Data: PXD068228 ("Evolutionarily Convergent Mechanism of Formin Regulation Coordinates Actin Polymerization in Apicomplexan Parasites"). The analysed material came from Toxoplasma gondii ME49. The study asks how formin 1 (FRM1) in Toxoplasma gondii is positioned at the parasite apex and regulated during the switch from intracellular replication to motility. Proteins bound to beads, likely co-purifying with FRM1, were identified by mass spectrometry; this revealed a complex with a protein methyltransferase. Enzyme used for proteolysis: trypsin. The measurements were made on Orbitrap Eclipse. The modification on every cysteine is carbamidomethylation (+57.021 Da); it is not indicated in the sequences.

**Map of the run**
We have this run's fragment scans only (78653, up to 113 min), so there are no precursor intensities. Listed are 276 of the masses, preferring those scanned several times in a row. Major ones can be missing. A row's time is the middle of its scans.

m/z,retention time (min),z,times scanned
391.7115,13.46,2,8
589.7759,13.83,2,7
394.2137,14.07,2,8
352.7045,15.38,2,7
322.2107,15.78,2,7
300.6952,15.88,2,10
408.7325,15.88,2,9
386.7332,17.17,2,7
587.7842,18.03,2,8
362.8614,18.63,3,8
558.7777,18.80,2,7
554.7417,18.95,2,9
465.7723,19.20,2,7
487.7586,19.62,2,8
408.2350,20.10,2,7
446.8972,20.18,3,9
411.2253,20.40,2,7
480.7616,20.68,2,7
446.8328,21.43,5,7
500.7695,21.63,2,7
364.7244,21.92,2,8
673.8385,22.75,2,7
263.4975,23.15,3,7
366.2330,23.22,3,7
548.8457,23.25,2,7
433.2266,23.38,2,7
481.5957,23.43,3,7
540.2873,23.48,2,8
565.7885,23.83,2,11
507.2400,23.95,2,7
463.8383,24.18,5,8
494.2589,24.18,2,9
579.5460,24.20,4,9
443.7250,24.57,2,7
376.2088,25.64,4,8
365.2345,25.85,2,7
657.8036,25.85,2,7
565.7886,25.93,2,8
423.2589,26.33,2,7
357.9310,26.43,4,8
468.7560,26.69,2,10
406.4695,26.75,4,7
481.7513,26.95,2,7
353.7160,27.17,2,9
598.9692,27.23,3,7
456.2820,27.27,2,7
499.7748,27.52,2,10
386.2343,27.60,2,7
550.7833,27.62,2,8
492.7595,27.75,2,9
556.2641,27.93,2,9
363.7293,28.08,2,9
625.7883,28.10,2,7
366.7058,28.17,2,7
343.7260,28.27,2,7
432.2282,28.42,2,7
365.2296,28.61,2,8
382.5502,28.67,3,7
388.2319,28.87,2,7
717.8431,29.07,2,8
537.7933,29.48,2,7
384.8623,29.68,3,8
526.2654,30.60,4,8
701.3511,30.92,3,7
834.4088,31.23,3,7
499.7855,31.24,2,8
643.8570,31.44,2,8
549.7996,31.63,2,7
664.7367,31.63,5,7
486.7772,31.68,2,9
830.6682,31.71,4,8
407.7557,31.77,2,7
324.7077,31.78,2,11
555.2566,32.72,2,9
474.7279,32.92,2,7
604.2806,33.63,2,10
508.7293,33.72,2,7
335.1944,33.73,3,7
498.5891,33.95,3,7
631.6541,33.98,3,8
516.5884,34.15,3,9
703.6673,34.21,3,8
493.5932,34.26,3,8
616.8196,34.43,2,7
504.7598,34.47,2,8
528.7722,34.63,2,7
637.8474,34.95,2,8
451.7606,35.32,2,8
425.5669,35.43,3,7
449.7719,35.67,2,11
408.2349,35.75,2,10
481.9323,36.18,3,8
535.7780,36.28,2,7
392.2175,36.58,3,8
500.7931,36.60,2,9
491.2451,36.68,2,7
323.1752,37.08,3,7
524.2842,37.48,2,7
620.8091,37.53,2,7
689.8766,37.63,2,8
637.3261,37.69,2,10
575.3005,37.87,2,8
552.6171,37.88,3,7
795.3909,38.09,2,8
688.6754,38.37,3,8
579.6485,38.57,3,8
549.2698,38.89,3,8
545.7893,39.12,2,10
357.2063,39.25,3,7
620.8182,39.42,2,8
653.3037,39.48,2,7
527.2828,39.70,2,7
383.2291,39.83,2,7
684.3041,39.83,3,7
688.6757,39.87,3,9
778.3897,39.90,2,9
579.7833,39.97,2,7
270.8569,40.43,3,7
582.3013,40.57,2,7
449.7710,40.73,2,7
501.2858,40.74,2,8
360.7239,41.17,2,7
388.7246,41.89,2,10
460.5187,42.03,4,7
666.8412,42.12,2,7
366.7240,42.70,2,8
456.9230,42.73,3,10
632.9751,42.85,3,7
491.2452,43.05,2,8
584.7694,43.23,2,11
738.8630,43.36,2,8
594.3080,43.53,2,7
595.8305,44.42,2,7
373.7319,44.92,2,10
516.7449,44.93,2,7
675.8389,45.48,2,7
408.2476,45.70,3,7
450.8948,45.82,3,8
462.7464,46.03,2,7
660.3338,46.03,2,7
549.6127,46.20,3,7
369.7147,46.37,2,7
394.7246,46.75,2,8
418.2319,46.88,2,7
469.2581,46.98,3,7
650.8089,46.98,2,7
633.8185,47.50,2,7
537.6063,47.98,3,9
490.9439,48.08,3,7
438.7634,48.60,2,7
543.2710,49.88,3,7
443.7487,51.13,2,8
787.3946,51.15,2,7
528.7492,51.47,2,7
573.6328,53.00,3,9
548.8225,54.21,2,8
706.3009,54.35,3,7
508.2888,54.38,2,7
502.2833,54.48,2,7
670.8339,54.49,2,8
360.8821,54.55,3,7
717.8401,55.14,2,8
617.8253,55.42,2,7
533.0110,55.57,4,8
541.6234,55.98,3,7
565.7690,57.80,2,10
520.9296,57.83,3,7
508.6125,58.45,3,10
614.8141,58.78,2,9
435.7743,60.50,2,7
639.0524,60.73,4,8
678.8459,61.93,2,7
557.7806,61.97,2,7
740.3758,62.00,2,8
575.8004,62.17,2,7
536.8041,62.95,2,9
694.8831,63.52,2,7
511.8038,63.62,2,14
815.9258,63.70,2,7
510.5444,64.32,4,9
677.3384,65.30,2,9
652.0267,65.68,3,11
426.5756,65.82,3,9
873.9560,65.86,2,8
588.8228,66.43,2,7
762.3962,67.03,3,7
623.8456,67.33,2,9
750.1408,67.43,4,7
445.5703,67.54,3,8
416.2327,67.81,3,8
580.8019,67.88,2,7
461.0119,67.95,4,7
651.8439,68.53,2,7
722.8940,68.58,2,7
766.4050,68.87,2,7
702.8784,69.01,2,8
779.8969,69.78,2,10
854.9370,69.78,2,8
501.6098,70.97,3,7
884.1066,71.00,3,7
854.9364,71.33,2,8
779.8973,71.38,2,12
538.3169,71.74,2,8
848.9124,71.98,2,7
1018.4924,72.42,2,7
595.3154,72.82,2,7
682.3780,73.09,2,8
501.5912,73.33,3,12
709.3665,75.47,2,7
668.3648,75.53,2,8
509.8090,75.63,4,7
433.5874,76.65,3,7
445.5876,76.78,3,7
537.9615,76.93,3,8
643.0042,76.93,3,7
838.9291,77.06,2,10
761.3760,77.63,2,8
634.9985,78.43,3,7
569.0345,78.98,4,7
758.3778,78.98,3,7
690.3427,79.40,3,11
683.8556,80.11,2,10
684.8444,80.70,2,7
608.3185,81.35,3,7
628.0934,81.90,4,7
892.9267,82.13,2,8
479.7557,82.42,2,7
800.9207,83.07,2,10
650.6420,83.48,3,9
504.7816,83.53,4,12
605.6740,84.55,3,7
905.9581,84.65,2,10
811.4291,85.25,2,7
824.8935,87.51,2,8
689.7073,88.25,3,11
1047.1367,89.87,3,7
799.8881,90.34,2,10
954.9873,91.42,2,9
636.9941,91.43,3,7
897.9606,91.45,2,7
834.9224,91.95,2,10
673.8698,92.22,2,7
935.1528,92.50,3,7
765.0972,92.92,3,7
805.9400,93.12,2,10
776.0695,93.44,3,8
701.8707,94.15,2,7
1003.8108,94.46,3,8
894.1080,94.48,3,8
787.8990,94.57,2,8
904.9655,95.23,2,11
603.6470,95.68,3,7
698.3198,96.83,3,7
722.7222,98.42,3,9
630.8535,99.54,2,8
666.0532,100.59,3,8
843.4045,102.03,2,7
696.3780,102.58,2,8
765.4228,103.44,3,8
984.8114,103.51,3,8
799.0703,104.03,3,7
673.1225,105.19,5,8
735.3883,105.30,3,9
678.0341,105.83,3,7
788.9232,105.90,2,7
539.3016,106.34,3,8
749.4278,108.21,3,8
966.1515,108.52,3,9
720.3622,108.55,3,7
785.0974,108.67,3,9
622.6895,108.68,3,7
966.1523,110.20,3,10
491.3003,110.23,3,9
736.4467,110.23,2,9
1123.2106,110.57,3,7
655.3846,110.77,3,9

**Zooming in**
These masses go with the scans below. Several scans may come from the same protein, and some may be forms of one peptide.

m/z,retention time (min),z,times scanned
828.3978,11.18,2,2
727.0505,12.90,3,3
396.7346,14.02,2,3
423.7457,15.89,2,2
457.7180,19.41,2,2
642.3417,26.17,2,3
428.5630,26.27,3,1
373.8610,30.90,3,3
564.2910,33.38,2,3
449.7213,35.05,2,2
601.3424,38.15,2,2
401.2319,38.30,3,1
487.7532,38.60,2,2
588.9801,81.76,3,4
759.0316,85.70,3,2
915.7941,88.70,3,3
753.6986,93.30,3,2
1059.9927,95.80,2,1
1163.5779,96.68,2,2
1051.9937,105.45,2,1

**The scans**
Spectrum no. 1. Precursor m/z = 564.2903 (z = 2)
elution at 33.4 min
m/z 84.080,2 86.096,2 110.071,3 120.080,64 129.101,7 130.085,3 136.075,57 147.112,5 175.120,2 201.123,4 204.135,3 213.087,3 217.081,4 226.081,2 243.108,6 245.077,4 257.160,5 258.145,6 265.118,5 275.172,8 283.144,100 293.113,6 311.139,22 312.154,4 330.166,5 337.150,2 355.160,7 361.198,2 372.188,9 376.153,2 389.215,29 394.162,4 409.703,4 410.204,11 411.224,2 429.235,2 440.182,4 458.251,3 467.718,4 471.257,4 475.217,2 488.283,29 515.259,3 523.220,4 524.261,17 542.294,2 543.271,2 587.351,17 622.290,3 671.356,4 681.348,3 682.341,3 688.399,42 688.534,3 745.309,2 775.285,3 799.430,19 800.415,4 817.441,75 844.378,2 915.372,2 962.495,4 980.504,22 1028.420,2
Peptide call: FYETVVNQK [very strong, 99%]
Protein: Elongation factor 1-gamma, putative (TGME49_300140, A0A125YG45)
Fragment matches: 84.08 = imm. K-NH3, 120.08 = imm. F, 129.10 = y(1)-H2O, 130.09 = y(1)-NH3, 136.08 = imm. Y, 147.11 = y(1), 201.12 = int TV, 243.11 = int NQ, 257.16 = y(2)-H2O, 258.15 = y(2)-NH3, 265.12 = int YE-CO, 275.17 = y(2), 283.14 = a(2), 293.11 = int YE, 311.14 = b(2), 312.15 = int ETV-H2O, 330.17 = int ETV, 372.19 = y(3)-NH3, 376.15 = int YET-H2O, 389.22 = y(3), 394.16 = int YET, 429.24 = int ETVV, 440.18 = b(3), 471.26 = y(4)-NH3, 488.28 = y(4), 523.22 = b(4)-H2O, 587.35 = y(5), 622.29 = b(5)-H2O, 688.40 = y(6), 799.43 = y(7)-H2O, 800.42 = y(7)-NH3, 817.44 = y(7), 962.50 = y(8)-H2O, 980.50 = y(8)

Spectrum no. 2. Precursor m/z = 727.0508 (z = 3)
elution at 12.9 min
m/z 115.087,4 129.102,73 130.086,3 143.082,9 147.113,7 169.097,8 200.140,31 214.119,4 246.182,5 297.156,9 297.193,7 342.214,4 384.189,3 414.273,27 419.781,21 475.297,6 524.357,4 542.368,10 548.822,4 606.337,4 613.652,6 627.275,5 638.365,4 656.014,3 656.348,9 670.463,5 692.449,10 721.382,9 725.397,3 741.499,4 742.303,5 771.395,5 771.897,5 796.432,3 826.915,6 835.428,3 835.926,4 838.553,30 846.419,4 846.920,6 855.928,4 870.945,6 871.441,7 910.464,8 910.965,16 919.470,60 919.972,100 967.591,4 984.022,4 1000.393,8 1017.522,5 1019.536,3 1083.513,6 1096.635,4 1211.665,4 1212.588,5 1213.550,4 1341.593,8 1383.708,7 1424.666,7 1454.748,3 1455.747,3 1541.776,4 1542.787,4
Peptide call: AAAKPAQSAGDDEEPAKKPAVK [very strong, 99%]
Protein: Elongation factor 1-gamma, putative (TGME49_300140, A0A125YG45)
Fragment matches: 115.09 = a(2), 129.10 = y(1)-H2O, 130.09 = y(1)-NH3, 143.08 = b(2), 147.11 = y(1), 169.10 = int PA, 200.14 = int AK, 214.12 = b(3), 246.18 = y(2), 297.16 = int PAQ, 297.19 = int AKP, 342.21 = b(4), 384.19 = int PAQS, 414.27 = y(4), 419.78 = y(8)++, 475.30 = y(9)-H2O++, 542.37 = y(5), 548.82 = y(10)++, 606.34 = y(11)++, 638.37 = b(7), 656.01 = y(19)+++, 670.46 = y(6), 721.38 = precursor-NH3+++, 725.40 = b(8), 741.50 = y(7), 771.40 = y(15)++, 771.90 = y(15)++ isotope, 796.43 = b(9), 826.92 = y(16)-NH3++, 835.43 = y(16)++, 835.93 = y(16)++ isotope, 838.55 = y(8), 870.95 = y(17)++, 871.44 = y(17)++ isotope, 910.46 = y(18)-H2O++, 910.97 = y(18)-NH3++, 919.47 = y(18)++, 919.97 = y(18)++ isotope, 967.59 = y(9), 1083.51 = b(12), 1096.64 = y(10), 1211.67 = y(11), 1341.59 = b(14), 1383.71 = y(13), 1454.75 = y(14), 1455.75 = y(14) isotope, 1541.78 = y(15), 1542.79 = y(15) isotope

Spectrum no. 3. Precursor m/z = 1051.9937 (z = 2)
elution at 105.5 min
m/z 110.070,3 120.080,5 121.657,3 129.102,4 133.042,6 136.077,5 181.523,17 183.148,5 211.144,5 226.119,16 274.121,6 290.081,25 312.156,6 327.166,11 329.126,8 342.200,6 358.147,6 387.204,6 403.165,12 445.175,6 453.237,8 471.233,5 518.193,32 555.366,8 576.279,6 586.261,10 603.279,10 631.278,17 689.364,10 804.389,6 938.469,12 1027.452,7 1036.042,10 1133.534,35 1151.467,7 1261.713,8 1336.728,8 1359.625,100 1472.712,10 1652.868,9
Peptide call: CELDLLPEPTMDLNEWK [very strong, 99%]
Protein: Elongation factor 1-gamma, putative (TGME49_300140, A0A125YG45)
Fragment matches: 129.10 = y(1)-H2O, 133.04 = a(1), 211.14 = int LP, 290.08 = b(2), 342.20 = int LDL, 403.17 = b(3), 445.18 = int PTMD, 518.19 = b(4), 576.28 = y(4), 603.28 = a(5), 631.28 = b(5), 689.36 = y(5), 804.39 = y(6), 1133.53 = y(9), 1359.63 = y(11), 1472.71 = y(12)

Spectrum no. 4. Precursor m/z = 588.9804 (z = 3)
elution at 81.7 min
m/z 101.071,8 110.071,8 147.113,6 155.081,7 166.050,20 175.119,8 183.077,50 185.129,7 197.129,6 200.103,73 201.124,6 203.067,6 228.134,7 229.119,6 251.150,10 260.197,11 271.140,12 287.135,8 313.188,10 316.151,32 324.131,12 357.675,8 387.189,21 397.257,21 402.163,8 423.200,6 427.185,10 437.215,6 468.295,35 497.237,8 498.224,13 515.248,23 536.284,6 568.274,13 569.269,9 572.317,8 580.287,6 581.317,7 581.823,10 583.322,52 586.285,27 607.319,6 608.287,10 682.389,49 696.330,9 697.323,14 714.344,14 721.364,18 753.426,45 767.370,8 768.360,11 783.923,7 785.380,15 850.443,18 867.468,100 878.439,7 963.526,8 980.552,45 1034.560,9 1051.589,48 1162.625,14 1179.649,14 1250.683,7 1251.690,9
Peptide call: AQSDLAQALNAVDAHLK [very strong, 99%]
Protein: Elongation factor 1-gamma, putative (TGME49_300140, A0A125YG45)
Fragment matches: 101.07 = imm. Q, 110.07 = imm. H, 147.11 = y(1), 183.08 = b(2)-NH3, 185.13 = int LA, 200.10 = b(2), 201.12 = int DL-CO, 203.07 = int SD, 228.13 = int LN, 229.12 = int DL, 251.15 = int HL, 260.20 = y(2), 271.14 = int AQA, 287.14 = b(3), 313.19 = int LAQ, 316.15 = int SDL, 324.13 = int DAH, 387.19 = int SDLA, 397.26 = y(3), 402.16 = b(4), 423.20 = int VDAH, 437.22 = int DAHL, 468.30 = y(4), 497.24 = b(5)-H2O, 498.22 = b(5)-NH3, 515.25 = b(5), 568.27 = b(6)-H2O, 581.32 = y(11)-H2O++, 581.82 = y(11)-H2O++ isotope, 583.32 = y(5), 586.29 = b(6), 682.39 = y(6), 696.33 = b(7)-H2O, 697.32 = b(7)-NH3, 714.34 = b(7), 753.43 = y(7), 767.37 = b(8)-H2O, 768.36 = b(8)-NH3, 785.38 = b(8), 850.44 = y(8)-NH3, 867.47 = y(8), 963.53 = y(9)-NH3, 980.55 = y(9), 1034.56 = y(10)-NH3, 1051.59 = y(10), 1162.63 = y(11)-NH3, 1179.65 = y(11), 1250.68 = y(12), 1251.69 = y(12) isotope

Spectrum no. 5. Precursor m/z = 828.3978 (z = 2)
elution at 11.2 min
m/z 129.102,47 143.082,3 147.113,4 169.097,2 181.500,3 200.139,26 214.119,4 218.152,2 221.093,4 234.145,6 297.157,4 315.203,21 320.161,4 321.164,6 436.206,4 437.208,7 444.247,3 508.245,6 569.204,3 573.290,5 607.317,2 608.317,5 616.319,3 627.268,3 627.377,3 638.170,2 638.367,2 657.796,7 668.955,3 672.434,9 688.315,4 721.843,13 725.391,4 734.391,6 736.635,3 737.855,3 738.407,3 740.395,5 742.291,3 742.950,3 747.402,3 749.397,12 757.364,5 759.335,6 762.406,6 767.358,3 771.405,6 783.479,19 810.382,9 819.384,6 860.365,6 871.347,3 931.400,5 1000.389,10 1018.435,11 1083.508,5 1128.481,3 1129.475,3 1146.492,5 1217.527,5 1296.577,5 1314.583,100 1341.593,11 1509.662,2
Relative to scan 2, this peptide measures about 523.35 Da lighter. The peaks in common include scan 2's b(2), b(3), b(7), b(8), b(12), b(14) and y(1). Moved by the same mass: that scan's y(7) to 218.15 (y(2) here), y(8) to 315.20 (y(3) here), y(9) to 444.25 (y(4) here), y(10) to 573.29 (y(5) here), y(11) to 688.32 (y(6) here).
Peptide call: AAAKPAQSAGDDEEPAK [very strong, 99%]
Protein: Elongation factor 1-gamma, putative (TGME49_300140, A0A125YG45)
Fragment matches: 129.10 = y(1)-H2O, 143.08 = b(2), 147.11 = y(1), 169.10 = int PA, 200.14 = y(2)-H2O, 214.12 = b(3), 218.15 = y(2), 297.16 = int PAQ, 315.20 = y(3), 444.25 = y(4), 573.29 = y(5), 638.37 = b(7), 657.80 = y(13)++, 688.32 = y(6), 721.84 = y(14)++, 725.39 = b(8), 757.36 = y(15)++, 860.37 = y(8), 931.40 = y(9), 1018.44 = y(10), 1083.51 = b(12), 1128.48 = y(11)-H2O, 1129.48 = y(11)-NH3, 1146.49 = y(11), 1217.53 = y(12), 1296.58 = y(13)-H2O, 1314.58 = y(13), 1341.59 = b(14)

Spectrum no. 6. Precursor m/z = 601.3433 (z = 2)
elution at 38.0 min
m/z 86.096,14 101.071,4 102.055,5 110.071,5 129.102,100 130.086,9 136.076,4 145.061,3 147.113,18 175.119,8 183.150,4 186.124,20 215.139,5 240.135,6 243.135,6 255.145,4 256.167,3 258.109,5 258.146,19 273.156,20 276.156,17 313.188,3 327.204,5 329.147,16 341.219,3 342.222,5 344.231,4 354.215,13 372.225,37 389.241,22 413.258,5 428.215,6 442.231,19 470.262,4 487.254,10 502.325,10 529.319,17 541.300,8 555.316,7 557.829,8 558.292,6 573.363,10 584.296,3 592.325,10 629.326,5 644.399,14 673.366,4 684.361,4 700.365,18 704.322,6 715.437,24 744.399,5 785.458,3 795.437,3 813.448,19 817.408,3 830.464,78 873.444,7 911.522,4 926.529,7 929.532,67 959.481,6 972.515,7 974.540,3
Peptide call: SGKVDAAALLEK [very strong, 99%]
Protein: Elongation factor 1-gamma, putative (TGME49_300140, A0A125YG45)
Fragment matches: 86.10 = imm. L/I, 102.06 = imm. E, 129.10 = y(1)-H2O, 130.09 = y(1)-NH3, 145.06 = b(2), 147.11 = y(1), 186.12 = int GK, 215.14 = int LE-CO, 243.14 = int LE, 255.15 = b(3)-H2O, 256.17 = int AAL, 258.11 = int DAA, 258.15 = y(2)-H2O, 273.16 = b(3), 276.16 = y(2), 327.20 = int AAAL, 329.15 = int DAAA, 344.23 = a(4), 354.22 = b(4)-H2O, 372.23 = b(4), 389.24 = y(3), 487.25 = b(5), 502.33 = y(4), 529.32 = y(10)++, 557.83 = y(11)++, 558.29 = b(6), 573.36 = y(5), 629.33 = b(7), 644.40 = y(6), 700.37 = b(8), 715.44 = y(7), 785.46 = a(9), 795.44 = b(9)-H2O, 813.45 = b(9), 830.46 = y(8), 911.52 = y(9)-H2O, 926.53 = b(10), 929.53 = y(9)

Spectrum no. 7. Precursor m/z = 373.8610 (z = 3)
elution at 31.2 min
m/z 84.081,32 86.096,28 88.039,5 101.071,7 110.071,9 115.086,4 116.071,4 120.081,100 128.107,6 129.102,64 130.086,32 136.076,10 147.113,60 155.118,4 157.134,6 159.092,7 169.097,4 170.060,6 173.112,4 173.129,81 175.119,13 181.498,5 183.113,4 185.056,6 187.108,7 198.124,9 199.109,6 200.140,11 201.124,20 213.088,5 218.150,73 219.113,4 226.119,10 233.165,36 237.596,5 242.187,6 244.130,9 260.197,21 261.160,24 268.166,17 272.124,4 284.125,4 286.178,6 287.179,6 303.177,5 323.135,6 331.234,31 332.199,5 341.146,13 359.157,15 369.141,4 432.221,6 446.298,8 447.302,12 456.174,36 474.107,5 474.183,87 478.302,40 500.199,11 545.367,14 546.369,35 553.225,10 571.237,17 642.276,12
Peptide call: DDKDPAFLAK [strong, 95%]
Protein: Elongation factor 1-gamma, putative (TGME49_300140, A0A125YG45)
Fragment matches: 84.08 = imm. K-NH3, 86.10 = imm. L/I, 88.04 = a(1), 120.08 = imm. F, 129.10 = y(1)-H2O, 130.09 = y(1)-NH3, 147.11 = y(1), 169.10 = int PA, 200.14 = y(2)-H2O, 201.12 = y(2)-NH3, 213.09 = int DP, 218.15 = y(2), 219.11 = int AF, 233.17 = int FL-CO, 237.60 = b(4)++, 244.13 = int DK, 261.16 = int FL, 284.13 = int DPA, 331.23 = y(3), 332.20 = int AFL, 341.15 = b(3)-H2O, 359.16 = b(3), 456.17 = b(4)-H2O, 474.18 = b(4), 478.30 = y(4), 553.23 = b(5)-H2O, 571.24 = b(5), 642.28 = b(6)

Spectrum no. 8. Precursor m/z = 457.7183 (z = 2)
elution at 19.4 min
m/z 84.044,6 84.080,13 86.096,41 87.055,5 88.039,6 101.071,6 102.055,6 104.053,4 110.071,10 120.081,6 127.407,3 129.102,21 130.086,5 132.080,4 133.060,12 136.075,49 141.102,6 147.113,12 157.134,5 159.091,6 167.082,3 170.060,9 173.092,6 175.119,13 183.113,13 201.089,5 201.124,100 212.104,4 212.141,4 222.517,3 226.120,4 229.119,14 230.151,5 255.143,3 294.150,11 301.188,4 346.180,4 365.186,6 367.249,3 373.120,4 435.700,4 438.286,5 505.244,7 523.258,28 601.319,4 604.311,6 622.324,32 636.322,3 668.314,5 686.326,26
Peptide call: DLYGTAM[Oxidation]K [very strong, 99%]
Protein: Elongation factor 1-gamma, putative (TGME49_300140, A0A125YG45)
Fragment matches: 84.08 = imm. K-NH3, 86.10 = imm. L/I, 88.04 = a(1), 104.05 = imm. M, 129.10 = y(1)-H2O, 130.09 = y(1)-NH3, 136.08 = imm. Y, 147.11 = y(1), 173.09 = int TA, 201.12 = a(2), 229.12 = b(2), 230.15 = y(2)-CH4SO, 294.15 = y(2), 301.19 = y(3)-CH4SO, 365.19 = y(3), 505.24 = y(5)-H2O, 523.26 = y(5), 622.32 = y(6)-CH4SO, 668.31 = y(6)-H2O, 686.33 = y(6)

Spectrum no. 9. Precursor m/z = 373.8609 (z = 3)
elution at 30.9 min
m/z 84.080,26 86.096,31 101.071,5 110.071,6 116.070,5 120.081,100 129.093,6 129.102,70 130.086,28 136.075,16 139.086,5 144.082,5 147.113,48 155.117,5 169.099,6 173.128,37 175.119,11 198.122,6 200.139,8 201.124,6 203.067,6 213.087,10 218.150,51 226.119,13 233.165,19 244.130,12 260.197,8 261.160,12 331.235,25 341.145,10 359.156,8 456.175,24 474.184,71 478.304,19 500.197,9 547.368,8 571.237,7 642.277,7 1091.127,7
The same precursor as scan 7 and at about the same time. Shared peaks include scan 7's b(3), b(4), b(5), b(6), y(1), y(2), y(3) and y(4).
Peptide call: DDKDPAFLAK [strong, 95%]
Protein: Elongation factor 1-gamma, putative (TGME49_300140, A0A125YG45)
Fragment matches: 84.08 = imm. K-NH3, 86.10 = imm. L/I, 120.08 = imm. F, 129.10 = y(1)-H2O, 130.09 = y(1)-NH3, 147.11 = y(1), 169.10 = int PA, 200.14 = y(2)-H2O, 201.12 = y(2)-NH3, 203.07 = a(2), 213.09 = int DP, 218.15 = y(2), 233.17 = int FL-CO, 244.13 = int DK, 261.16 = int FL, 331.24 = y(3), 341.15 = b(3)-H2O, 359.16 = b(3), 456.18 = b(4)-H2O, 474.18 = b(4), 478.30 = y(4), 571.24 = b(5), 642.28 = b(6)

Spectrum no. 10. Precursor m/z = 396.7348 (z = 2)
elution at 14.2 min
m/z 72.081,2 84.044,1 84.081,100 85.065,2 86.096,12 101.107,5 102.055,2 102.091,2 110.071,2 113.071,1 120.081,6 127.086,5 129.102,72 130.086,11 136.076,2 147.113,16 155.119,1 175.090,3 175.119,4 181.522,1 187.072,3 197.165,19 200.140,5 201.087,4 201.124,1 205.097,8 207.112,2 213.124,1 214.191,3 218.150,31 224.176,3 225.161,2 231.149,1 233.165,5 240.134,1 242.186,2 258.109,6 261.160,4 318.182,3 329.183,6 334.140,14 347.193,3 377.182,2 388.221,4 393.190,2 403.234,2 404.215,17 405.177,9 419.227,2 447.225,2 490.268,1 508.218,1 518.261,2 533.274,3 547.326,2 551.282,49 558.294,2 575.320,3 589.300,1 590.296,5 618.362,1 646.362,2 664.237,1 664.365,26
Peptide call: KIFGEAK [very strong, 99%]
Protein: Elongation factor 1-gamma, putative (TGME49_300140, A0A125YG45)
Fragment matches: 84.04 = imm. E-H2O, 84.08 = imm. K-NH3, 86.10 = imm. L/I, 101.11 = a(1), 102.06 = imm. E, 120.08 = imm. F, 129.10 = y(1)-H2O, 130.09 = y(1)-NH3, 147.11 = y(1), 187.07 = int GE, 200.14 = y(2)-H2O, 201.09 = int EA, 201.12 = y(2)-NH3, 205.10 = int FG, 214.19 = a(2), 218.15 = y(2), 224.18 = b(2)-H2O, 225.16 = b(2)-NH3, 233.17 = int IF-CO, 242.19 = b(2), 258.11 = int GEA, 261.16 = int IF, 318.18 = int IFG, 329.18 = y(3)-H2O, 334.14 = int FGE, 347.19 = y(3), 388.22 = precursor-NH3++, 404.22 = y(4), 405.18 = int FGEA, 447.23 = int IFGE, 533.27 = y(5)-H2O, 547.33 = a(5), 551.28 = y(5), 558.29 = b(5)-NH3, 575.32 = b(5), 618.36 = a(6), 646.36 = b(6), 664.37 = y(6)

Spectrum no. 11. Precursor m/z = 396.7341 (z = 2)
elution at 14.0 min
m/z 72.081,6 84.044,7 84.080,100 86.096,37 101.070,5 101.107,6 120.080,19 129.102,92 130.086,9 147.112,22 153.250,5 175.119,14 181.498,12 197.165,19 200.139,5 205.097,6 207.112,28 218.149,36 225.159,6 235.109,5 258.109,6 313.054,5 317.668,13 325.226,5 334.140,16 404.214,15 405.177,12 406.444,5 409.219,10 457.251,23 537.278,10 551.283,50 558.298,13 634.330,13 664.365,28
The same precursor as scan 10 and at about the same time. Recurring here: that scan's y(1), y(2), y(4), y(5) and y(6).
Peptide call: KIFGEAK [very strong, 99%]
Protein: Elongation factor 1-gamma, putative (TGME49_300140, A0A125YG45)
Fragment matches: 84.04 = imm. E-H2O, 84.08 = imm. K-NH3, 86.10 = imm. L/I, 101.11 = a(1), 120.08 = imm. F, 129.10 = y(1)-H2O, 130.09 = y(1)-NH3, 147.11 = y(1), 200.14 = y(2)-H2O, 218.15 = y(2), 225.16 = b(2)-NH3, 258.11 = int GEA, 334.14 = int FGE, 404.21 = y(4), 405.18 = int FGEA, 551.28 = y(5), 664.37 = y(6)

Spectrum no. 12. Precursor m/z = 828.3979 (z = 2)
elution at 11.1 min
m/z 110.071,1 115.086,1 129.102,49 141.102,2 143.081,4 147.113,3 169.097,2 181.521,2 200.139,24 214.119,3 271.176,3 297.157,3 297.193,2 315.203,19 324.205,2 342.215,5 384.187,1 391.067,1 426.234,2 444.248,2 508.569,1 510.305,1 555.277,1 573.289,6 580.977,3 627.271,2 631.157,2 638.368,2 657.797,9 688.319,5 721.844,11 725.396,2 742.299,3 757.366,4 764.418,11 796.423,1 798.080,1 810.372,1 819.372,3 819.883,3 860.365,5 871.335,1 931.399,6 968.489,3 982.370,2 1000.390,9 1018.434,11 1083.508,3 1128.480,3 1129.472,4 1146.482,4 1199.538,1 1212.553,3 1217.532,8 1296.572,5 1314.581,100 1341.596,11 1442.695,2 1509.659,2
Same precursor as scan 5 and at about the same time. Shared peaks include scan 5's y(9), y(10), y(11), y(12), y(13), y(13)++, y(14)++ and y(15)++.
Peptide call: AAAKPAQSAGDDEEPAK [very strong, 99%]
Protein: Elongation factor 1-gamma, putative (TGME49_300140, A0A125YG45)
Fragment matches: 115.09 = a(2), 129.10 = y(1)-H2O, 141.10 = int PA-CO, 143.08 = b(2), 147.11 = y(1), 169.10 = int PA, 200.14 = y(2)-H2O, 214.12 = b(3), 271.18 = int AAK, 297.16 = int PAQ, 297.19 = y(3)-H2O, 315.20 = y(3), 324.21 = b(4)-H2O, 342.22 = b(4), 384.19 = int PAQS, 426.23 = y(4)-H2O, 444.25 = y(4), 510.31 = b(6), 555.28 = y(5)-H2O, 573.29 = y(5), 638.37 = b(7), 657.80 = y(13)++, 688.32 = y(6), 721.84 = y(14)++, 725.40 = b(8), 757.37 = y(15)++, 796.42 = b(9), 819.88 = precursor-NH3++, 860.37 = y(8), 931.40 = y(9), 968.49 = b(11), 1018.43 = y(10), 1083.51 = b(12), 1128.48 = y(11)-H2O, 1129.47 = y(11)-NH3, 1146.48 = y(11), 1212.55 = b(13), 1217.53 = y(12), 1296.57 = y(13)-H2O, 1314.58 = y(13), 1341.60 = b(14), 1442.70 = y(14)

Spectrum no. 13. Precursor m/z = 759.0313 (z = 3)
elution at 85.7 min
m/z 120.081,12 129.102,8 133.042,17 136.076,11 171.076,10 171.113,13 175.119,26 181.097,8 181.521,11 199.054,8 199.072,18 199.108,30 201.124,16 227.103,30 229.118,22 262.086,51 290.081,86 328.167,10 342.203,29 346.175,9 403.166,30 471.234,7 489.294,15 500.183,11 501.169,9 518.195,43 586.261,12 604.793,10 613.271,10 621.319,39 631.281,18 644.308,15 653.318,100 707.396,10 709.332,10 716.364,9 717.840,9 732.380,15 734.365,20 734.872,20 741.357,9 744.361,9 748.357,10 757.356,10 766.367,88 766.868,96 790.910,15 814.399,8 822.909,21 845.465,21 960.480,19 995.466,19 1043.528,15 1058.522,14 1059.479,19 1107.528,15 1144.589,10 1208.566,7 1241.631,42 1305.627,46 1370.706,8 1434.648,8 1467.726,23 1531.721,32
Against scan 3, the neutral mass is about 172.10 Da heavier. Recurring here: scan 3's b(2), b(3), b(4) and b(5). Moved by the same mass: scan 3's y(9) to 1305.63 (y(10) here), y(11) to 1531.72 (y(12) here).
Peptide call: CELDLLPEPTM[Oxidation]DLNEWKR [very strong, 99%]
Protein: Elongation factor 1-gamma, putative (TGME49_300140, A0A125YG45)
Fragment matches: 133.04 = a(1), 171.11 = int PT-CO, 175.12 = y(1), 181.10 = int PT-H2O, 199.11 = int PT, 201.12 = int LD-CO, 227.10 = int PE, 229.12 = int LD, 262.09 = a(2), 290.08 = b(2), 342.20 = int LDL, 403.17 = b(3), 489.29 = y(3), 500.18 = b(4)-H2O, 518.20 = b(4), 604.79 = y(9)++, 613.27 = b(5)-H2O, 621.32 = y(10)-CH4SO++, 631.28 = b(5), 644.31 = y(10)-H2O++, 653.32 = y(10)++, 709.33 = y(11)-NH3++, 716.36 = a(6), 717.84 = y(11)++, 732.38 = y(5), 734.37 = y(12)-CH4SO++, 734.87 = y(12)-CH4SO++ isotope, 744.36 = b(6), 757.36 = y(12)-H2O++, 766.37 = y(12)++, 766.87 = y(12)++ isotope, 790.91 = y(13)-CH4SO++, 814.40 = y(13)-NH3++, 822.91 = y(13)++, 845.47 = y(6), 1043.53 = y(8)-CH4SO, 1107.53 = y(8), 1208.57 = y(9), 1241.63 = y(10)-CH4SO, 1305.63 = y(10), 1467.73 = y(12)-CH4SO, 1531.72 = y(12)

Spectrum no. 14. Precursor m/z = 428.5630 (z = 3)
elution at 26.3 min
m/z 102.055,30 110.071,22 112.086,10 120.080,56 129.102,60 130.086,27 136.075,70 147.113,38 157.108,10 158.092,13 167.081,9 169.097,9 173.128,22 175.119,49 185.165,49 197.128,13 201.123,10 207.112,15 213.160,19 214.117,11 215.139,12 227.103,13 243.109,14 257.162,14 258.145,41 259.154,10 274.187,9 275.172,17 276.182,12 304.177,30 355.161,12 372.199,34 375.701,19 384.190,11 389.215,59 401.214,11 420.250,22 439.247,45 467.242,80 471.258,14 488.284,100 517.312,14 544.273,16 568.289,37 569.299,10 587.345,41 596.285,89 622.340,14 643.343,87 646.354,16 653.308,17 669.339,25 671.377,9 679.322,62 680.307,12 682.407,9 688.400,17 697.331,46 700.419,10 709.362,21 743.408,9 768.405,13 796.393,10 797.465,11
Against scan 1, this peptide measures about 156.10 Da heavier. Recurring here: scan 1's y(1), y(2), y(3), y(4) and y(6). Shifted by that mass: scan 1's b(2) to 467.24 (b(3) here), b(3) to 596.29 (b(4) here).
Peptide call: RFYETVVNQK [very strong, 99%]
Protein: Elongation factor 1-gamma, putative (TGME49_300140, A0A125YG45)
Fragment matches: 102.06 = imm. E, 112.09 = imm. R-NH3, 120.08 = imm. F, 129.10 = y(1)-H2O, 130.09 = y(1)-NH3, 136.08 = imm. Y, 147.11 = y(1), 173.13 = int TV-CO, 201.12 = int TV, 214.12 = int VN, 243.11 = int NQ, 257.16 = y(2)-H2O, 258.15 = y(2)-NH3, 275.17 = y(2), 276.18 = a(2), 304.18 = b(2), 389.22 = y(3), 439.25 = a(3), 467.24 = b(3), 471.26 = y(4)-NH3, 488.28 = y(4), 568.29 = a(4), 596.29 = b(4), 669.34 = a(5), 671.38 = y(6)-NH3, 679.32 = b(5)-H2O, 680.31 = b(5)-NH3, 688.40 = y(6), 697.33 = b(5), 768.41 = a(6), 796.39 = b(6)

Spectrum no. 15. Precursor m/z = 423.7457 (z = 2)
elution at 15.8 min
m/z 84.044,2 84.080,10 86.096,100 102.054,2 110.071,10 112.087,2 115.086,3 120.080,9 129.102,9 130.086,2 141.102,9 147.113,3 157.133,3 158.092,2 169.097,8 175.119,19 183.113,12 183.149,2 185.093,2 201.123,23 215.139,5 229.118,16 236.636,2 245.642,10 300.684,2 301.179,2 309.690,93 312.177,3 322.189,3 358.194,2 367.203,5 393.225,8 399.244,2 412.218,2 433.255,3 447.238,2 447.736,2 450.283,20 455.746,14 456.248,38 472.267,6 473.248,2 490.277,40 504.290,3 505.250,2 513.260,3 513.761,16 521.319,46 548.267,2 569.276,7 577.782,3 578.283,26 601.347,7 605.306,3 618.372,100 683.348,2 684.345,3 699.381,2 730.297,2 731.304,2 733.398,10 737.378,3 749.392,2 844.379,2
Peptide call: IDPAFRK [very strong, 99%]
Protein: Elongation factor 1-gamma, putative (TGME49_300140, A0A125YG45)
Fragment matches: 84.08 = imm. K-NH3, 86.10 = imm. L/I, 112.09 = imm. R-NH3, 120.08 = imm. F, 129.10 = y(1)-H2O, 130.09 = y(1)-NH3, 141.10 = int PA-CO, 147.11 = y(1), 169.10 = int PA, 201.12 = a(2), 229.12 = b(2), 301.18 = y(5)-NH3++, 309.69 = y(5)++, 358.19 = y(6)-H2O++, 367.20 = y(6)++, 433.26 = y(3)-NH3, 450.28 = y(3), 472.27 = int PAFR, 504.29 = y(4)-NH3, 521.32 = y(4), 601.35 = y(5)-NH3, 618.37 = y(5), 683.35 = b(6)-NH3, 733.40 = y(6)

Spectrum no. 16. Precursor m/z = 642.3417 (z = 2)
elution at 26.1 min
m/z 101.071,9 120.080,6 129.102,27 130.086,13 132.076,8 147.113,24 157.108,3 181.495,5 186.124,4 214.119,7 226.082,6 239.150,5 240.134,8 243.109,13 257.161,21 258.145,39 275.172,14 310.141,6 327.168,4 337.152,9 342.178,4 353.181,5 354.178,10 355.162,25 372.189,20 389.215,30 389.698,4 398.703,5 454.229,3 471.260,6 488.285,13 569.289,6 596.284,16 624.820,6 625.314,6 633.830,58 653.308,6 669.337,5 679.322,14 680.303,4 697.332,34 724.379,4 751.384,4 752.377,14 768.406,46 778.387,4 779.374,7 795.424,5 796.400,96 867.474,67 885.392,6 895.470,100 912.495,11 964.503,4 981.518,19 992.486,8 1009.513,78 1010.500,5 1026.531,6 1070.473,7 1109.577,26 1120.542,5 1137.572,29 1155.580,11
The same neutral mass as scan 14, at another charge and at about the same time. Recurring here: scan 14's b(4), b(5), b(6), y(1), y(2), y(3) and y(4).
Peptide call: RFYETVVNQK [very strong, 99%]
Protein: Elongation factor 1-gamma, putative (TGME49_300140, A0A125YG45)
Fragment matches: 101.07 = imm. Q, 120.08 = imm. F, 129.10 = y(1)-H2O, 130.09 = y(1)-NH3, 147.11 = y(1), 186.12 = int VN-CO, 214.12 = int VN, 243.11 = int NQ, 257.16 = y(2)-H2O, 258.15 = y(2)-NH3, 275.17 = y(2), 342.18 = int VNQ, 372.19 = y(3)-NH3, 389.22 = y(3), 389.70 = b(6)-H2O++, 398.70 = b(6)++, 471.26 = y(4)-NH3, 488.29 = y(4), 569.29 = b(9)++, 596.28 = b(4), 633.83 = precursor-NH3++, 669.34 = a(5), 679.32 = b(5)-H2O, 680.30 = b(5)-NH3, 697.33 = b(5), 768.41 = a(6), 778.39 = b(6)-H2O, 779.37 = b(6)-NH3, 796.40 = b(6), 867.47 = a(7), 895.47 = b(7), 981.52 = a(8), 992.49 = b(8)-NH3, 1009.51 = b(8), 1109.58 = a(9), 1120.54 = b(9)-NH3, 1137.57 = b(9)

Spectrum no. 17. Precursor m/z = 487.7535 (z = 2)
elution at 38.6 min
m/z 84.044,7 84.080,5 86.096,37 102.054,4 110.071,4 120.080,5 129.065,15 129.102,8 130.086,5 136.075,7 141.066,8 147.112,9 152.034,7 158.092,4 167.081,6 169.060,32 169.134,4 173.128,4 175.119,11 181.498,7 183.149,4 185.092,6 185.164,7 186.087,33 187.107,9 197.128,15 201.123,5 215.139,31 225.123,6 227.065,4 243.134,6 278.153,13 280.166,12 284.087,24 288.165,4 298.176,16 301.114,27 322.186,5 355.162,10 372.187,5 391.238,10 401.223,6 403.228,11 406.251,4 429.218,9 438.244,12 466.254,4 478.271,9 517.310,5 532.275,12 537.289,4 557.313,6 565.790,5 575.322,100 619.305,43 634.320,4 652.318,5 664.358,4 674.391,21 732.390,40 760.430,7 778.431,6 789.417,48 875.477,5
Peptide call: GQDVPSLMK [very strong, 99%]
Protein: Elongation factor 1-gamma, putative (TGME49_300140, A0A125YG45)
Fragment matches: 84.04 = imm. Q-NH3, 84.08 = imm. K-NH3, 86.10 = imm. L/I, 129.10 = y(1)-H2O, 130.09 = y(1)-NH3, 147.11 = y(1), 158.09 = a(2), 167.08 = int PS-H2O, 169.06 = b(2)-NH3, 169.13 = int VP-CO, 173.13 = int SL-CO, 185.09 = int PS, 186.09 = b(2), 197.13 = int VP, 201.12 = int SL, 278.15 = y(2), 280.17 = int PSL-H2O, 284.09 = b(3)-NH3, 288.17 = y(5)++, 298.18 = int PSL, 301.11 = b(3), 391.24 = y(3), 429.22 = int PSLM, 478.27 = y(4), 557.31 = y(5)-H2O, 575.32 = y(5), 674.39 = y(6), 789.42 = y(7)

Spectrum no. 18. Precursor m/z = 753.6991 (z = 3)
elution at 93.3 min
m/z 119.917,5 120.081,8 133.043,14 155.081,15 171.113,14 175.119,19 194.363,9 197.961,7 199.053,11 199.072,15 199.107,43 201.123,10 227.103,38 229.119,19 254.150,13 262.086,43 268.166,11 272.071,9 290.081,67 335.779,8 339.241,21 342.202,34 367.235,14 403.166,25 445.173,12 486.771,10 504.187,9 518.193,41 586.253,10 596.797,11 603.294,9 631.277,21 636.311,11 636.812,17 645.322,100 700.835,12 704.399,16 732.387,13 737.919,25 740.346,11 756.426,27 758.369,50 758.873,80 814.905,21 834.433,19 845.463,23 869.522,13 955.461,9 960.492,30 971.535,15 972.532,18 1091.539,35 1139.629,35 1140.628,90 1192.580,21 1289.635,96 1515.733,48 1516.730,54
Against scan 13, this peptide measures about 16.00 Da lighter. The peaks in common include scan 13's b(2), b(3), b(4), b(5), y(1), y(5) and y(6). Moved by the same mass, divided by the ion's charge: scan 13's y(8) to 1091.54, y(9) to 1192.58, y(9)++ to 596.80, y(10) to 1289.64, y(10)++ to 645.32.
Peptide call: CELDLLPEPTMDLNEWKR [very strong, 99%]
Protein: Elongation factor 1-gamma, putative (TGME49_300140, A0A125YG45)
Fragment matches: 133.04 = a(1), 171.11 = int PT-CO, 175.12 = y(1), 199.11 = int PT, 201.12 = int LD-CO, 227.10 = int PE, 229.12 = int LD, 262.09 = a(2), 272.07 = b(2)-H2O, 290.08 = b(2), 342.20 = int LDL, 403.17 = b(3), 445.17 = int PTMD, 518.19 = b(4), 596.80 = y(9)++, 631.28 = b(5), 636.31 = y(10)-H2O++, 636.81 = y(10)-NH3++, 645.32 = y(10)++, 700.84 = y(11)-H2O++, 732.39 = y(5), 758.37 = y(12)++, 758.87 = y(12)++ isotope, 814.91 = y(13)++, 845.46 = y(6), 960.49 = y(7), 1091.54 = y(8), 1192.58 = y(9), 1289.64 = y(10), 1515.73 = y(12), 1516.73 = y(12) isotope
Further peaks fit a co-eluting peptide: VPGLPAPVENMILR (2+, m/z 753.43): 254.15 = b(3), 367.24 = b(4), 971.54 = y(8), 1139.63 = y(10)

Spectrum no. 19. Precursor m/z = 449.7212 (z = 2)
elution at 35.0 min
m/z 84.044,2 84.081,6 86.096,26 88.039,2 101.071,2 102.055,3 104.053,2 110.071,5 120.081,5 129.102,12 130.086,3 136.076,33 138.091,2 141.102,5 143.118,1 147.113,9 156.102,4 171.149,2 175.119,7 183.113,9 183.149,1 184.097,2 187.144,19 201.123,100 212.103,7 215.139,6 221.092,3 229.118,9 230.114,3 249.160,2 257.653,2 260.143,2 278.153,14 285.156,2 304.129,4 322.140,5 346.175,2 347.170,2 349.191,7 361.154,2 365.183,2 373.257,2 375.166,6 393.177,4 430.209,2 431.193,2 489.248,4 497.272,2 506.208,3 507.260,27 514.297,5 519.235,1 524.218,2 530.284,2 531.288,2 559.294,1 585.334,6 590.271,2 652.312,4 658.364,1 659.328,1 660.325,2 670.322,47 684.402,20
Relative to scan 8, this peptide measures about 15.99 Da lighter. Recurring here: that scan's b(2) and y(1). Moved by the same mass: scan 8's y(2) to 278.15, y(3) to 349.19, y(5) to 507.26, y(6) to 670.32.
Peptide call: DLYGTAMK [very strong, 99%]
Protein: Elongation factor 1-gamma, putative (TGME49_300140, A0A125YG45)
Fragment matches: 84.08 = imm. K-NH3, 86.10 = imm. L/I, 88.04 = a(1), 104.05 = imm. M, 129.10 = y(1)-H2O, 130.09 = y(1)-NH3, 136.08 = imm. Y, 147.11 = y(1), 201.12 = a(2), 212.10 = int GTA-H2O, 221.09 = int YG, 229.12 = b(2), 230.11 = int GTA, 260.14 = y(2)-H2O, 278.15 = y(2), 304.13 = int YGT-H2O, 322.14 = int YGT, 349.19 = y(3), 361.15 = int GTAM, 393.18 = int YGTA, 431.19 = b(4)-H2O, 489.25 = y(5)-H2O, 507.26 = y(5), 652.31 = y(6)-H2O, 670.32 = y(6)

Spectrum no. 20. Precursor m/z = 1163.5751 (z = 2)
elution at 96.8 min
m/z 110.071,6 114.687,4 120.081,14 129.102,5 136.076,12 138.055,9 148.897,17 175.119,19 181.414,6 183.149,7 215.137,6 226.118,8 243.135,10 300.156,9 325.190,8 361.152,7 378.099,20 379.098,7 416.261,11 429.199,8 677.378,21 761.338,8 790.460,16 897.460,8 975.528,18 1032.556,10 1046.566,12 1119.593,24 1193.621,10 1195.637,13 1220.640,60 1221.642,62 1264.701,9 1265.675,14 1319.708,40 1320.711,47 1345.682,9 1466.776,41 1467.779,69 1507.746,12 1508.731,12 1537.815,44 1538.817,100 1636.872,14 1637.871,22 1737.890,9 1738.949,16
Peptide call: LEGECTVAFVTSNQLGGFLQR [very strong, 99%]
Protein: Elongation factor 1-gamma, putative (TGME49_300140, A0A125YG45)
Fragment matches: 120.08 = imm. F, 175.12 = y(1), 215.14 = a(2), 243.14 = b(2), 300.16 = b(3), 361.15 = int CTV, 416.26 = y(3), 429.20 = b(4), 677.38 = y(6), 790.46 = y(7), 1032.56 = y(9), 1119.59 = y(10), 1220.64 = y(11), 1221.64 = y(11) isotope, 1319.71 = y(12), 1320.71 = y(12) isotope, 1466.78 = y(13), 1467.78 = y(13) isotope, 1537.82 = y(14), 1636.87 = y(15), 1637.87 = y(15) isotope

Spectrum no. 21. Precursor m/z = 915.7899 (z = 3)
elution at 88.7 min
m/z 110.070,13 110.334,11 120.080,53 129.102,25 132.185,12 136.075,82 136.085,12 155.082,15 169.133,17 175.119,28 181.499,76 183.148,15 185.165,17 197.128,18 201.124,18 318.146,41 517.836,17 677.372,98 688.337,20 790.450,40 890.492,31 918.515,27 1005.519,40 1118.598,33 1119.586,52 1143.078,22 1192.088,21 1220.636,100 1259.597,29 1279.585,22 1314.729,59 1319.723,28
Relative to scan 20, this peptide measures about 419.21 Da heavier. The peaks in common include that scan's y(1), y(6), y(7), y(10), y(11) and y(12).
Peptide call: YQKLEGECTVAFVTSNQLGGFLQR [strong, 90%]
Protein: Elongation factor 1-gamma, putative (TGME49_300140, A0A125YG45)
Fragment matches: 120.08 = imm. F, 136.08 = imm. Y, 175.12 = y(1), 201.12 = int TV, 677.37 = y(6), 790.45 = y(7), 918.52 = y(8), 1119.59 = y(10), 1220.64 = y(11), 1279.59 = b(11), 1319.72 = y(12)

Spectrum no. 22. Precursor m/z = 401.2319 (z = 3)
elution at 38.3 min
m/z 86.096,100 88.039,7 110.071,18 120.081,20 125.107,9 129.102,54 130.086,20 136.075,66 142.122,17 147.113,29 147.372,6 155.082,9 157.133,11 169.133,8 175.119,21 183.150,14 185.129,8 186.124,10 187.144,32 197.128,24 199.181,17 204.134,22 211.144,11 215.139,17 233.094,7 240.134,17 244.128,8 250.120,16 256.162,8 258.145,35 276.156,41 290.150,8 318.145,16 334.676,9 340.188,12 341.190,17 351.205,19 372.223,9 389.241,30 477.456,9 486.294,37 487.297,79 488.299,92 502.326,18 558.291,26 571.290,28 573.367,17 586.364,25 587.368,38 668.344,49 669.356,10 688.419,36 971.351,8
Same neutral mass as scan 6, in a different charge state and at about the same time. Recurring here: scan 6's b(4), b(6), y(1), y(2), y(3), y(4) and y(5).
Peptide call: SGKVDAAALLEK [very strong, 99%]
Protein: Elongation factor 1-gamma, putative (TGME49_300140, A0A125YG45)
Fragment matches: 86.10 = imm. L/I, 88.04 = imm. D, 129.10 = y(1)-H2O, 130.09 = y(1)-NH3, 147.11 = y(1), 244.13 = b(5)++, 258.15 = y(2)-H2O, 276.16 = y(2), 372.22 = b(4), 389.24 = y(3), 502.33 = y(4), 558.29 = b(6), 573.37 = y(5)

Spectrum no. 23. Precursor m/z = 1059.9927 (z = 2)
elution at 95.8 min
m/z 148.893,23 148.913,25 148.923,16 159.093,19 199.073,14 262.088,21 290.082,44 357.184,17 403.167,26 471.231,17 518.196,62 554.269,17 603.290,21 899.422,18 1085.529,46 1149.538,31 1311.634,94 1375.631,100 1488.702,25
Against scan 3, this peptide measures about 16.00 Da heavier. Shared peaks include that scan's b(2), b(3) and b(4). Moved by the same mass: that scan's y(9) to 1149.54, y(11) to 1375.63, y(12) to 1488.70.
Peptide call: CELDLLPEPTM[Oxidation]DLNEWK [strong, 90%]
Protein: Elongation factor 1-gamma, putative (TGME49_300140, A0A125YG45)
Fragment matches: 159.09 = imm. W, 262.09 = a(2), 290.08 = b(2), 403.17 = b(3), 518.20 = b(4), 1085.53 = y(9)-CH4SO, 1149.54 = y(9), 1311.63 = y(11)-CH4SO, 1375.63 = y(11), 1488.70 = y(12)

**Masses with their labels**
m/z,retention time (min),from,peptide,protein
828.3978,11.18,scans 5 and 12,AAAKPAQSAGDDEEPAK,"Elongation factor 1-gamma, putative (A0A125YG45)"
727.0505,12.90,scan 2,AAAKPAQSAGDDEEPAKKPAVK,"Elongation factor 1-gamma, putative (A0A125YG45)"
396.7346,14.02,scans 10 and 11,KIFGEAK,"Elongation factor 1-gamma, putative (A0A125YG45)"
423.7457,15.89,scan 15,IDPAFRK,"Elongation factor 1-gamma, putative (A0A125YG45)"
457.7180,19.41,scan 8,DLYGTAM[Oxidation]K,"Elongation factor 1-gamma, putative (A0A125YG45)"
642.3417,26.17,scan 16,RFYETVVNQK,"Elongation factor 1-gamma, putative (A0A125YG45)"
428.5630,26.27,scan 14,RFYETVVNQK,"Elongation factor 1-gamma, putative (A0A125YG45)"
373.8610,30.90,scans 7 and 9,DDKDPAFLAK,"Elongation factor 1-gamma, putative (A0A125YG45)"
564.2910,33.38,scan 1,FYETVVNQK,"Elongation factor 1-gamma, putative (A0A125YG45)"
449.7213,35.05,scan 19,DLYGTAMK,"Elongation factor 1-gamma, putative (A0A125YG45)"
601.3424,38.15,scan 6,SGKVDAAALLEK,"Elongation factor 1-gamma, putative (A0A125YG45)"
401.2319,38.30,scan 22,SGKVDAAALLEK,"Elongation factor 1-gamma, putative (A0A125YG45)"
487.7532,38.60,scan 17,GQDVPSLMK,"Elongation factor 1-gamma, putative (A0A125YG45)"
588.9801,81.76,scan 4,AQSDLAQALNAVDAHLK,"Elongation factor 1-gamma, putative (A0A125YG45)"
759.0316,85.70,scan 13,CELDLLPEPTM[Oxidation]DLNEWKR,"Elongation factor 1-gamma, putative (A0A125YG45)"
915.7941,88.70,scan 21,YQKLEGECTVAFVTSNQLGGFLQR,"Elongation factor 1-gamma, putative (A0A125YG45)"
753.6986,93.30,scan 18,CELDLLPEPTMDLNEWKR,"Elongation factor 1-gamma, putative (A0A125YG45)"
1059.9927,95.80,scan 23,CELDLLPEPTM[Oxidation]DLNEWK,"Elongation factor 1-gamma, putative (A0A125YG45)"
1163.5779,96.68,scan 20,LEGECTVAFVTSNQLGGFLQR,"Elongation factor 1-gamma, putative (A0A125YG45)"
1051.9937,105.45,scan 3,CELDLLPEPTMDLNEWK,"Elongation factor 1-gamma, putative (A0A125YG45)"

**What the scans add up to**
- Scans 1, 2, 3, 4, 5, 6, 7, 8, 9, 10, 11, 12, 13, 14, 15, 16, 17, 18, 19, 20, 21, 22 and 23: 15 peptides of Elongation factor 1-gamma, putative (TGME49_300140, A0A125YG45). These scans cover residues 36-45, 121-137, 164-175, 181-190, 194-200, 214-253, 260-267, 285-315 and 340-348 of its 394 residues.